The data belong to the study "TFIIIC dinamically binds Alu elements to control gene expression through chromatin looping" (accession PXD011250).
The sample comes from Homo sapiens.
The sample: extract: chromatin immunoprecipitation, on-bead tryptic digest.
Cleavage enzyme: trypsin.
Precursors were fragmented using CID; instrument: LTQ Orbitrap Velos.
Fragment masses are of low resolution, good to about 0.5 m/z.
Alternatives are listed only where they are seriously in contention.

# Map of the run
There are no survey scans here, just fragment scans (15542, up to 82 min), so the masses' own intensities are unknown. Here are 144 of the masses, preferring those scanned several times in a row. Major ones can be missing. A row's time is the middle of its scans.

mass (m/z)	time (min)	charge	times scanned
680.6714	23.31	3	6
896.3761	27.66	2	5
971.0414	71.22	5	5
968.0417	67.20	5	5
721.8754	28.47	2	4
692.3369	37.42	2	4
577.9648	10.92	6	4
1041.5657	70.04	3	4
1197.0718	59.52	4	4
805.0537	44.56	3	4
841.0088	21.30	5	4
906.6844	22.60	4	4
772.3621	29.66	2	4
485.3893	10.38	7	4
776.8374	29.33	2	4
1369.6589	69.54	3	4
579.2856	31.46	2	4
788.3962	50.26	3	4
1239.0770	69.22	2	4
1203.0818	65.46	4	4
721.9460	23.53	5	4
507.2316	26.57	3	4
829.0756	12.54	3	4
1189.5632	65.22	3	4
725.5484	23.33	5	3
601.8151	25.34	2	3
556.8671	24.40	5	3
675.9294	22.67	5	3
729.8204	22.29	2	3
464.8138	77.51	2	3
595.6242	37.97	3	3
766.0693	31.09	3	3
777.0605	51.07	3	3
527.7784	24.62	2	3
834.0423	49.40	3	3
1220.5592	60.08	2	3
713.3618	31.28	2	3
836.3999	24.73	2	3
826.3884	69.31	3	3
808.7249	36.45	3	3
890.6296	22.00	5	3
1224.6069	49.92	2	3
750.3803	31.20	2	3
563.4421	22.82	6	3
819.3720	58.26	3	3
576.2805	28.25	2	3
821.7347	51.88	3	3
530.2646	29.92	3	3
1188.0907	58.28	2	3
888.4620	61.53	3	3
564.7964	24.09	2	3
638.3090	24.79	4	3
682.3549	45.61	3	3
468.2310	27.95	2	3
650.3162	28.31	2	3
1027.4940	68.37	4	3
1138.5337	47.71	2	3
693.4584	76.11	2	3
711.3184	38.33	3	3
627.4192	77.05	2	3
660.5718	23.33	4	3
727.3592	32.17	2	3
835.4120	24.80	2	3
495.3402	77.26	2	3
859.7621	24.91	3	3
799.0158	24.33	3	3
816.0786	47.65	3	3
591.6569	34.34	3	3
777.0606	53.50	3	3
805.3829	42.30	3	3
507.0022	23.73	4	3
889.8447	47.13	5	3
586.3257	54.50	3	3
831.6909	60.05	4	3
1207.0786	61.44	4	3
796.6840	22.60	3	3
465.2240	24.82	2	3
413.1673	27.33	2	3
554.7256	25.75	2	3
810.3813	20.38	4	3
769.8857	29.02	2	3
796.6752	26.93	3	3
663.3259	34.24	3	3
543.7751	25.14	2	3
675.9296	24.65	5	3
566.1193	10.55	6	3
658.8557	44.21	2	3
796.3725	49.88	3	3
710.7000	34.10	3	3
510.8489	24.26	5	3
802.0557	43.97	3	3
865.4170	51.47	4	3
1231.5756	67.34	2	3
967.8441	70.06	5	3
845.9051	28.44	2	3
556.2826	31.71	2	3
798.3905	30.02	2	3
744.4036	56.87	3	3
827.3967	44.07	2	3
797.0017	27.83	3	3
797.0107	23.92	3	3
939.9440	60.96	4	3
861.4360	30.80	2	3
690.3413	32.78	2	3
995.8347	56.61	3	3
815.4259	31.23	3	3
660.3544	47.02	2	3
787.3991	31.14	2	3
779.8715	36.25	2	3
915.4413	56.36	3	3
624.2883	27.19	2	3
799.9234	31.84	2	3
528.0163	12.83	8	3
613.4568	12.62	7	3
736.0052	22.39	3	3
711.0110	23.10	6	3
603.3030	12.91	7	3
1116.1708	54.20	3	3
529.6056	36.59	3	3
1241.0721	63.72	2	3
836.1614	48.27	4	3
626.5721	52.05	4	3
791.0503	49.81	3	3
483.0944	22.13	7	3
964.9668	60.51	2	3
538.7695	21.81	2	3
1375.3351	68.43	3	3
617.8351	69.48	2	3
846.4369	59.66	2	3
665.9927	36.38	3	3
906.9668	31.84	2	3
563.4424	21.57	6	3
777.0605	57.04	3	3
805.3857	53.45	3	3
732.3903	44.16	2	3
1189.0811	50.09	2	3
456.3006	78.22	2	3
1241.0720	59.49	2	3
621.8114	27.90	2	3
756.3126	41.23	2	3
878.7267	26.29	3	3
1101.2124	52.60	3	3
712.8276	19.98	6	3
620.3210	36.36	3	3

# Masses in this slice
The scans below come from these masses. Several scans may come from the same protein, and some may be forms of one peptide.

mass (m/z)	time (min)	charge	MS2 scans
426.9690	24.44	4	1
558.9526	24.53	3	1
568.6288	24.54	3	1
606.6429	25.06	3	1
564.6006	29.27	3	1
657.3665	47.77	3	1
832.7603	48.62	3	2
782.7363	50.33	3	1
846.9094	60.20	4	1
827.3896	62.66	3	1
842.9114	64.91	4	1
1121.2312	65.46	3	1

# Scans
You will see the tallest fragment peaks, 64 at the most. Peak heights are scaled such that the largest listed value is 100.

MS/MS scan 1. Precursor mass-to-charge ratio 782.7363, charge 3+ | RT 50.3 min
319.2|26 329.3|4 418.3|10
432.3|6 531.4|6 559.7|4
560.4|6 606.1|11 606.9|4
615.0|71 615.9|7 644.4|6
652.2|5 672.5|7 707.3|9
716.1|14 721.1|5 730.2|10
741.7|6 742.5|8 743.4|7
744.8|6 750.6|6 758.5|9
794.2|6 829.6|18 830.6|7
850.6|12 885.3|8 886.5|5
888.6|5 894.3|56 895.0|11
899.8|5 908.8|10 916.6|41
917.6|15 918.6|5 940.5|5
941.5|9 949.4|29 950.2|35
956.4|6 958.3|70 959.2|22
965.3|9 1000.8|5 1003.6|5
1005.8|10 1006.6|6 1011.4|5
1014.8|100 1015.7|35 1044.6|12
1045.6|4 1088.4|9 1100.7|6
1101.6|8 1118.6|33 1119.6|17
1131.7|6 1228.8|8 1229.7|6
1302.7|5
ID: NGFIQSLKDDPSQSANLLAEAK, near certain, 99%
Protein: Immunoglobulin G-binding protein A (spa, P38507, Staphylococcus aureus), a common contaminant
Assigned peaks: {"y4+": 418.3, "y5+": 531.4, "y6+": 644.4, "y7+": 758.5, "y8+": 829.6, "y9+": 916.6, "y10+": 1044.6, "y11+": 1131.7, "y12+": 1228.8, "y12++": 615.0, "y13++": 672.5, "y14++": 730.2, "y16++": 850.6, "y17++": 894.3, "y18++": 958.3, "y19++": 1014.8, "y20++": 1088.4, "b3+": 319.2, "b4+": 432.3, "b5+": 560.4, "b8+": 888.6, "b9+": 1003.6, "b10+": 1118.6, "b12+": 1302.7, "b13++": 716.1, "b17++": 908.8, "b18++": 965.3, "y3-H2O+": 329.3, "y19-H2O++": 1005.8, "b7-H2O+": 742.5, "b10-NH3+": 1101.6, "y8+ iso1": 830.6, "y9+ iso1": 917.6, "y10+ iso1": 1045.6, "b10+ iso1": 1119.6, "y12+ iso1": 1229.7}

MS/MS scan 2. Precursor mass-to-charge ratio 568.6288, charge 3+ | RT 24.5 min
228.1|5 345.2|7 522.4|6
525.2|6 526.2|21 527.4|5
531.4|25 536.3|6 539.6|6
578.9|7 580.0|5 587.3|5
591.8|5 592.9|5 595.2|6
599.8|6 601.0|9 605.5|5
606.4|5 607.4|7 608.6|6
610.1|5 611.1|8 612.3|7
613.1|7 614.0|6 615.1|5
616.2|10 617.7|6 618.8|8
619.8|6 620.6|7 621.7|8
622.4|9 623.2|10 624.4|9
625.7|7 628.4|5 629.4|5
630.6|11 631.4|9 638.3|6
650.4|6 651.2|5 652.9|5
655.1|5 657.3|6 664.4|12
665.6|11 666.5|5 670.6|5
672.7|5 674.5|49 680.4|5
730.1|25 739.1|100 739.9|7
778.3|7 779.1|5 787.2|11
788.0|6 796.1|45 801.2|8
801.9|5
ID: LNESQAPKADNKFNK, near certain, 99%
Protein: Immunoglobulin G-binding protein A (spa, P38507, Staphylococcus aureus), a common contaminant
Assigned peaks: {"y4+": 536.3, "y5+": 650.4, "y9++": 531.4, "y11++": 630.6, "y12++": 674.5, "y13++": 739.1, "y14++": 796.1, "b2+": 228.1, "y13-H2O++": 730.1}

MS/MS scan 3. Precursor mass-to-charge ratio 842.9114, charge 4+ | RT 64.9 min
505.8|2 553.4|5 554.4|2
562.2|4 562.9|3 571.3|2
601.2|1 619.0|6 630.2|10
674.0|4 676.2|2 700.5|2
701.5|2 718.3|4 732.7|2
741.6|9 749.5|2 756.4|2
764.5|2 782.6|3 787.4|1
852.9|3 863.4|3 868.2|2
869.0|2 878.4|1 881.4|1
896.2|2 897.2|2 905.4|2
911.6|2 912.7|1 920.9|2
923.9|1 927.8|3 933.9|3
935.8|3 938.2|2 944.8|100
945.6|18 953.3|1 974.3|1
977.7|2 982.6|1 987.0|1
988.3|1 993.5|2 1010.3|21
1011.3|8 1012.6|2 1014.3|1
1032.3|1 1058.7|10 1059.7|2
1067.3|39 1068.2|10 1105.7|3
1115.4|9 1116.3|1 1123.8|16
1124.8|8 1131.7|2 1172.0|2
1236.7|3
ID: EQQNAFYEILNMPNLNEEQRN(deam)GFIQSLK, likely, 65%; else EQQNAFYEILNMPNLN(deam)EEQRNGFIQSLK, long shot, 10%; else EQQNAFYEILNMPN(deam)LNEEQRNGFIQSLK, long shot, 5%
The fragments leave the site open.
Protein: Immunoglobulin G-binding protein A (spa, P38507, Staphylococcus aureus), a common contaminant, if the peptide is right
Assigned peaks for the first candidate: {"y13++": 782.6, "y15++": 896.2, "y16++": 944.8, "y16+++": 630.2, "y18++": 1067.3, "b5+": 571.3, "b6+": 718.3, "b10+": 1236.7, "b12++": 741.6, "b5-H2O+": 553.4, "b7-H2O+": 863.4, "b8-NH3+": 993.5, "y17++ or b8+": 1010.3, "y19++ or b9+": 1123.8, "b5-H2O+ iso1": 554.4}

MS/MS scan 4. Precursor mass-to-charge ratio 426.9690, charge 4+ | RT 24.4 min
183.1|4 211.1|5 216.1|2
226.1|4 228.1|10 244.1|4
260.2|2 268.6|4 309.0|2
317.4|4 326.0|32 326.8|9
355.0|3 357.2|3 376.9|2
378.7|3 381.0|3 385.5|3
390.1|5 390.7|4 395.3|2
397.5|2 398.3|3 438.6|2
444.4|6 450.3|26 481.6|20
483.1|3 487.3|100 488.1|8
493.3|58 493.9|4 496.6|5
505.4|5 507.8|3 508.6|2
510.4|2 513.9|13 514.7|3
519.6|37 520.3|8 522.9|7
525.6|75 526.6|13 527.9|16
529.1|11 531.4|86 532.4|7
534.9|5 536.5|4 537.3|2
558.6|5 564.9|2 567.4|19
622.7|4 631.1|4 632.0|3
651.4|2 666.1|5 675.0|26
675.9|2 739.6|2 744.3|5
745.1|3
ID: LNESQAPKADN(deam)KFNK, toss-up, 55%; else LNESQAPKADNKFN(deam)K, toss-up, 40%
The fragments leave the site open.
Protein: Immunoglobulin G-binding protein A (spa, P38507, Staphylococcus aureus), a common contaminant
Assigned peaks for the first candidate: {"y5+": 651.4, "y10++": 567.4, "y12++": 675.0, "y12+++": 450.3, "y13+++": 493.3, "b2+": 228.1, "b3+": 357.2, "b10++": 527.9, "y14+++ or y9++": 531.4}

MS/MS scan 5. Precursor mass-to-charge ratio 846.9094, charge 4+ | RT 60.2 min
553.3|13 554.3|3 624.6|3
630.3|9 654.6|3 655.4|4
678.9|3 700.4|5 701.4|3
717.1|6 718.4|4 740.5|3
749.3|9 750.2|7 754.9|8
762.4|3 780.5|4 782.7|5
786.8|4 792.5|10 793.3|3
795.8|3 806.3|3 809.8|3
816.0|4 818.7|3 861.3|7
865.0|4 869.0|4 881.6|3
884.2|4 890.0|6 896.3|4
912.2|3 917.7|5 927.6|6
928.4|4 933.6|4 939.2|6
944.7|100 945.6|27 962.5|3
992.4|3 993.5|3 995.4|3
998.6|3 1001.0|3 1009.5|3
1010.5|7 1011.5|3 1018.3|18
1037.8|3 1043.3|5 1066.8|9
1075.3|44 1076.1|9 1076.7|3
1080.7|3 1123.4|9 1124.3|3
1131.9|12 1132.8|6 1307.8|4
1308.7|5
ID: EQQNAFYEILNM(ox)PNLNEEQRN(deam)GFIQSLK, likely, 65%; else EQQNAFYEILNM(ox)PNLN(deam)EEQRNGFIQSLK, long shot, 10%; else EQQNAFYEILNM(ox)PN(deam)LNEEQRNGFIQSLK, long shot, 5%
The fragments leave the site open.
Protein: Immunoglobulin G-binding protein A (spa, P38507, Staphylococcus aureus), a common contaminant
Assigned peaks for the first candidate: {"y7+": 792.5, "y16++": 944.7, "y16+++": 630.3, "y17++": 1018.3, "y18++": 1075.3, "y19++": 1131.9, "b8+": 1010.5, "b9+": 1123.4, "y18-NH3++": 1066.8, "b5-H2O+": 553.3, "b12++ or y19-NH3+++": 749.3, "y7+ iso1": 793.3, "b8+ iso1": 1011.5, "b9+ iso1": 1124.3}

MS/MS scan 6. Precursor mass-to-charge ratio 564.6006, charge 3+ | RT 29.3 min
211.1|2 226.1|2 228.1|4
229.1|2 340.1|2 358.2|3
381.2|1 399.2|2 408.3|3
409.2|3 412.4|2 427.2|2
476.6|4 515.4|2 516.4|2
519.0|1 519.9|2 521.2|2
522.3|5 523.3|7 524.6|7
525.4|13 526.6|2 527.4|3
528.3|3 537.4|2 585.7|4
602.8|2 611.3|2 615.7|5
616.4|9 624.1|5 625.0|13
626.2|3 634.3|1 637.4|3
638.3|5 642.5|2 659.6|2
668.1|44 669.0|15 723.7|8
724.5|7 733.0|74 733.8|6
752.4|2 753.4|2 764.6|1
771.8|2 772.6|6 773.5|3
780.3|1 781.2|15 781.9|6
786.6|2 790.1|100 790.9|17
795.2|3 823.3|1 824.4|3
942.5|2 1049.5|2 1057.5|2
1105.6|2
ID: LNESQAPKADN(deam)NFN(deam)K, toss-up, 45%; else LNESQAPKADN(deam)N(deam)FNK, long shot, 35%; else LNESQAPKADNN(deam)FN(deam)K, long shot, 10%
The fragments leave the site open.
Protein: Immunoglobulin G-binding protein A (spa, P38507, Staphylococcus aureus), a common contaminant
Assigned peaks for the first candidate: {"y4+": 523.3, "y5+": 638.3, "y7+": 824.4, "y9++": 525.4, "y11++": 625.0, "y12++": 668.1, "y13++": 733.0, "y14++": 790.1, "b2+": 228.1, "b12++": 642.5, "y14-H2O++": 781.2, "b3-NH3+": 340.1, "b4-NH3+": 427.2}

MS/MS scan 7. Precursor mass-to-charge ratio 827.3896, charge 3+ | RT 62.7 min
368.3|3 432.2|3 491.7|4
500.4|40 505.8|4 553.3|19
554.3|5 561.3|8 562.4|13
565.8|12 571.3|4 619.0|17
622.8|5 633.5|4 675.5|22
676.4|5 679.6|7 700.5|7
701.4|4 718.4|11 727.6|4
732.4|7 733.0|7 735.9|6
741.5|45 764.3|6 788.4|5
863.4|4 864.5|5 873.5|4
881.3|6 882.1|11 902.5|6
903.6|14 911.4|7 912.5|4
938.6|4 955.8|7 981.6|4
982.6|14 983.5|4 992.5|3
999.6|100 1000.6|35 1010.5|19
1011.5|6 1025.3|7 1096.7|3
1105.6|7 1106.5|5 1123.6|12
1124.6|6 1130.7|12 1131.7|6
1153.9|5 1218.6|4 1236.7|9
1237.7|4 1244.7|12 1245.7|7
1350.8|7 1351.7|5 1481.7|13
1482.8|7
ID: EQQNAFYEILNMPNLNEEQR, near certain, 99%
Protein: Immunoglobulin G-binding protein A (spa, P38507, Staphylococcus aureus), a common contaminant
Assigned peaks: {"y3+": 432.2, "y4+": 561.3, "y5+": 675.5, "y6+": 788.4, "y7+": 902.5, "y8+": 999.6, "y9+": 1130.7, "y9++": 565.8, "y10+": 1244.7, "y10++": 622.8, "y11++": 679.6, "y12++": 735.9, "y14++": 882.1, "y15++": 955.8, "b5+": 571.3, "b6+": 718.4, "b7+": 881.3, "b8+": 1010.5, "b9+": 1123.6, "b9++": 562.4, "b10+": 1236.7, "b10++": 619.0, "b11+": 1350.8, "b12+": 1481.7, "b12++": 741.5, "b15++": 903.6, "y8-H2O+": 981.6, "b3-H2O+": 368.3, "b5-H2O+": 553.3, "b7-H2O+": 863.4, "b7-NH3+": 864.5, "b8-H2O+": 992.5, "b9-H2O+": 1105.6, "b4+ or y8++": 500.4, "y5+ iso1": 676.4, "y8+ iso1": 1000.6, "b8+ iso1": 1011.5, "b9+ iso1": 1124.6, "y9+ iso1": 1131.7, "b10+ iso1": 1237.7, "y10+ iso1": 1245.7, "b11+ iso1": 1351.7, "b12+ iso1": 1482.8}

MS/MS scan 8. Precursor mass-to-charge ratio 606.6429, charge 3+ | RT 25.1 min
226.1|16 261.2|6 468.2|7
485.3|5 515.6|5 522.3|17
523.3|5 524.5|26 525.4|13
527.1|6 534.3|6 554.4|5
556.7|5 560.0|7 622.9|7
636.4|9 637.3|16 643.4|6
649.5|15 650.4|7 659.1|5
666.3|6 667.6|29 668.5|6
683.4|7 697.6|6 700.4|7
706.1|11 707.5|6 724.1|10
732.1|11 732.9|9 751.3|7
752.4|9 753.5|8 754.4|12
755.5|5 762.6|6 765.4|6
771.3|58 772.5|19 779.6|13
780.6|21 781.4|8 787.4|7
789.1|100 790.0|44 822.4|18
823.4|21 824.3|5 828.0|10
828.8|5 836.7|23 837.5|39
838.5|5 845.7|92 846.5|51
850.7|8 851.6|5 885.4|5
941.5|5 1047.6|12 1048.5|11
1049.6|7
ID: KLNESQAPKADNNFNK, near certain, 99%
Protein: Immunoglobulin G-binding protein A (spa, P38507, Staphylococcus aureus), a common contaminant
Assigned peaks: {"y2+": 261.2, "y4+": 522.3, "y5+": 636.4, "y6+": 751.3, "y7+": 822.4, "y9+": 1047.6, "y9++": 524.5, "y10++": 560.0, "y12++": 667.6, "y13++": 732.1, "y14++": 789.1, "y15++": 845.7, "b4+": 485.3, "b6+": 700.4, "b7+": 771.3, "b10++": 534.3, "b13++": 706.1, "b14++": 779.6, "b4-NH3+": 468.2, "b5-H2O+": 554.4, "b6-NH3+": 683.4, "b7-NH3+": 754.4, "b15++ or y15-H2O++": 836.7, "y4+ iso1": 523.3, "b7-NH3+ iso1": 755.5, "b7+ iso1": 772.5}

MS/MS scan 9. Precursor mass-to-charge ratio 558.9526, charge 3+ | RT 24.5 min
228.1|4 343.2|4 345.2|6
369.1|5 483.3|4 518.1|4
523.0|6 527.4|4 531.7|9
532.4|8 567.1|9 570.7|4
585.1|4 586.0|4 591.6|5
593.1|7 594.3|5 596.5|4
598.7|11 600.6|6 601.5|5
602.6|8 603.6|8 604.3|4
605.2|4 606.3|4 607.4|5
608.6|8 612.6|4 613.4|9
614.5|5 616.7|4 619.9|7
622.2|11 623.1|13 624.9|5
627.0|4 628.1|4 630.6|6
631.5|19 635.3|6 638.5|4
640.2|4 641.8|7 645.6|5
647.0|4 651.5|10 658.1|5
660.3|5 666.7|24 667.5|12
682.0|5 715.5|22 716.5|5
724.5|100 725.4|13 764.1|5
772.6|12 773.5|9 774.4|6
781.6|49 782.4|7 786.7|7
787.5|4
ID: LNDAQAPKADN(deam)KFNK, toss-up, 45%; else LNDAQAPKADNKFN(deam)K, toss-up, 45%
The fragments leave the site open.
Protein: Immunoglobulin G-binding protein A (spa, P38507, Staphylococcus aureus), a common contaminant
Assigned peaks for the first candidate: {"y5+": 651.5, "y9++": 531.7, "y10++": 567.1, "y11++": 631.5, "y12++": 666.7, "y13++": 724.5, "y14++": 781.6, "b2+": 228.1, "b3+": 343.2, "b6+": 613.4, "y13-H2O++": 715.5, "y14-H2O++": 772.6}

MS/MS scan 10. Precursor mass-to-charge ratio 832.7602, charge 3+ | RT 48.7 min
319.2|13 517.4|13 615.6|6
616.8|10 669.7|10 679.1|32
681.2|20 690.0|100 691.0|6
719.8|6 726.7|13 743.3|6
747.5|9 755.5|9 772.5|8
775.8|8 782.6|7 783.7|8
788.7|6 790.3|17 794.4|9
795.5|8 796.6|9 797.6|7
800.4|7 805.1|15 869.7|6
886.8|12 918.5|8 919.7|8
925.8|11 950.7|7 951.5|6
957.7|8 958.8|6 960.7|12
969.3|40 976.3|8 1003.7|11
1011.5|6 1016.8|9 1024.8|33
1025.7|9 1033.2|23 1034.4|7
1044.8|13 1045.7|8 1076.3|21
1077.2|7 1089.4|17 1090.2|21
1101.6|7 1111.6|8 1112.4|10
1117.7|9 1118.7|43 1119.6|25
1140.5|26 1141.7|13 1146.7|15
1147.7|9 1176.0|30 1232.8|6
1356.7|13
Against scan 1, the neutral mass is about 150.07 Da heavier. Shared peaks include scan 1's b3+ and b9+. Shifted by that mass, divided by the ion's charge: scan 1's y13++ to 747.5 (y14++ here), y14++ to 805.1 (y15++ here), y16++ to 925.8 (y17++ here), y17++ to 969.3 (y18++ here), y18++ to 1033.2 (y19++ here).
ID: NGFIQSLKDDPSQSANLLAEAKK, carrying a sodium ion in place of a proton (+21.982 Da) at an undetermined site, very likely, 90%
Protein: Immunoglobulin G-binding protein A (spa, P38507, Staphylococcus aureus), a common contaminant
Assigned peaks: {"y7+": 772.5, "y8+": 886.8, "y9+": 957.7, "y10+": 1044.8, "y13+": 1356.7, "y13++": 679.1, "y14++": 747.5, "y15++": 805.1, "y17++": 925.8, "y18++": 969.3, "y19++": 1033.2, "b3+": 319.2, "b9+": 1003.7, "b10+": 1140.5, "b17++": 919.7, "b18++": 976.3, "b19++": 1011.5, "b20++": 1076.3, "b21++": 1111.6, "b22++": 1176.0, "y7-NH3+": 755.5, "b7-NH3+": 743.3, "y10+ iso1": 1045.7, "b10+ iso1": 1141.7}

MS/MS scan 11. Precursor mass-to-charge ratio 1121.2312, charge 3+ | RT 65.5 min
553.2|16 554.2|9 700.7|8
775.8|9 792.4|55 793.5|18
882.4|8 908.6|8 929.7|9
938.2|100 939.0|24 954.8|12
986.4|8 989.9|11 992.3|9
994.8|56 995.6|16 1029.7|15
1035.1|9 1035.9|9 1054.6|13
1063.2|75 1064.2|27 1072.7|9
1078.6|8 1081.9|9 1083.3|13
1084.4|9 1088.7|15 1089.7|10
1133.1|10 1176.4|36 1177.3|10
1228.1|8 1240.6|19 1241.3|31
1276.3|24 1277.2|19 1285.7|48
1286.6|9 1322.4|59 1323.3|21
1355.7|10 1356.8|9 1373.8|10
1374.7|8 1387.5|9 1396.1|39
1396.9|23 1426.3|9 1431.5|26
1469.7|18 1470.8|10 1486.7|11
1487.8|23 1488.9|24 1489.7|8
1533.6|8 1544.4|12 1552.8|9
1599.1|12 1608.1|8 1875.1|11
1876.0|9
ID: EQQNAFYEILHLPN(deam)LTEEQRN(deam)GFIQSLK, long shot, 30%; else EQQNAFYEILHLPNLTEEQRN(deam)GFIQ(deam)SLK, long shot, 25%; else EQQN(deam)AFYEILHLPNLTEEQRN(deam)GFIQSLK, long shot, 10%
The fragments leave the site open.
Protein: Immunoglobulin G-binding protein A (spa, P38507, Staphylococcus aureus), a common contaminant, if the peptide is right
Assigned peaks for the first candidate: {"y7+": 792.4, "y16++": 938.2, "y17++": 994.8, "y20++": 1176.4, "y21++": 1241.3, "y22++": 1322.4, "y22+++": 882.4, "y23++": 1396.1, "y25++": 1488.9, "y26++": 1552.8, "y27+++": 1078.6, "b11+": 1373.8, "b12+": 1486.7, "b20++": 1228.1, "b21++": 1285.7, "b26+++": 1035.1, "y16-H2O++": 929.7, "y18-H2O++": 1054.6, "b5-H2O+": 553.2, "b8-H2O+": 992.3, "b11-H2O+": 1355.7, "b12-NH3+": 1469.7, "y18++ or y9+": 1063.2, "b23++ or y23-H2O++": 1387.5, "y7+ iso1": 793.5, "b11-H2O+ iso1": 1356.8, "b11+ iso1": 1374.7, "b12-NH3+ iso1": 1470.8}

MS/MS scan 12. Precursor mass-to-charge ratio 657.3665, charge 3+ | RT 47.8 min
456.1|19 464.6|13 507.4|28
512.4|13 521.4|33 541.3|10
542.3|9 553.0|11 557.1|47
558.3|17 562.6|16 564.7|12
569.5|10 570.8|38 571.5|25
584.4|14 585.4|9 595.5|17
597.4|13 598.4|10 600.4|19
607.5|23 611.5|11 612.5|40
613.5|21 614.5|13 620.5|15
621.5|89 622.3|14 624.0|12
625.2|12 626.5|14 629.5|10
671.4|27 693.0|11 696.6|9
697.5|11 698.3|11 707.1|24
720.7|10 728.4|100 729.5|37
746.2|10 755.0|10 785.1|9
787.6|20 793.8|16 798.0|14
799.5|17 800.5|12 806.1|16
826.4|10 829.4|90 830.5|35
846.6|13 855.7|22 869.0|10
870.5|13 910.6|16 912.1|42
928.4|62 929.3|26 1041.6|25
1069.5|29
ID: SKVDQIQEIVTGN(deam)PTVIK, very likely, 90%
Protein: Ras GTPase-activating-like protein IQGAP1 (IQGAP1, P46940)
Assigned peaks: {"y7+": 729.5, "y8+": 830.5, "y13++": 707.1, "b6+": 671.4, "b7+": 799.5, "b8+": 928.4, "b9+": 1041.6, "b9++": 521.4, "b10++": 570.8, "b11++": 621.5, "b5-NH3+": 541.3, "b11-H2O++": 612.5, "b8+ iso1": 929.3}

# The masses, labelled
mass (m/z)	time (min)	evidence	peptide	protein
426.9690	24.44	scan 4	LNESQAPKADN(deam)KFNK (site uncertain)	spa of Staphylococcus aureus, a contaminant
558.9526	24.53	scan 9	LNDAQAPKADN(deam)KFNK (site uncertain)	spa of Staphylococcus aureus, a contaminant
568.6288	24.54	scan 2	LNESQAPKADNKFNK	spa of Staphylococcus aureus, a contaminant
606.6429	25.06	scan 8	KLNESQAPKADNNFNK	spa of Staphylococcus aureus, a contaminant
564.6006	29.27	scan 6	LNESQAPKADN(deam)NFN(deam)K (site uncertain)	spa of Staphylococcus aureus, a contaminant
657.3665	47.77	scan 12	SKVDQIQEIVTGN(deam)PTVIK	IQGAP1
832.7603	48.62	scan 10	NGFIQSLKDDPSQSANLLAEAKK plus a sodium ion in place of a proton (+21.982 Da), site not determined	spa of Staphylococcus aureus, a contaminant
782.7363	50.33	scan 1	NGFIQSLKDDPSQSANLLAEAK	spa of Staphylococcus aureus, a contaminant
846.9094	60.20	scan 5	EQQNAFYEILNM(ox)PNLNEEQRN(deam)GFIQSLK (site uncertain)	spa of Staphylococcus aureus, a contaminant
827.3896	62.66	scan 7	EQQNAFYEILNMPNLNEEQR	spa of Staphylococcus aureus, a contaminant
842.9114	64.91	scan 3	EQQNAFYEILNMPNLNEEQRN(deam)GFIQSLK (uncertain)	spa of Staphylococcus aureus, a contaminant, if the peptide is right
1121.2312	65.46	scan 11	EQQNAFYEILHLPN(deam)LTEEQRN(deam)GFIQSLK (only a guess)	spa of Staphylococcus aureus, a contaminant, if the peptide is right

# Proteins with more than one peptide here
- Scans 1, 2, 4, 5, 6, 7, 8, 9 and 10: 8 peptides of Immunoglobulin G-binding protein A (spa, P38507, Staphylococcus aureus), a common contaminant. These scans cover residues 145-218 and 262-276 of its 508 residues. Scans 3 and 11 may belong here too.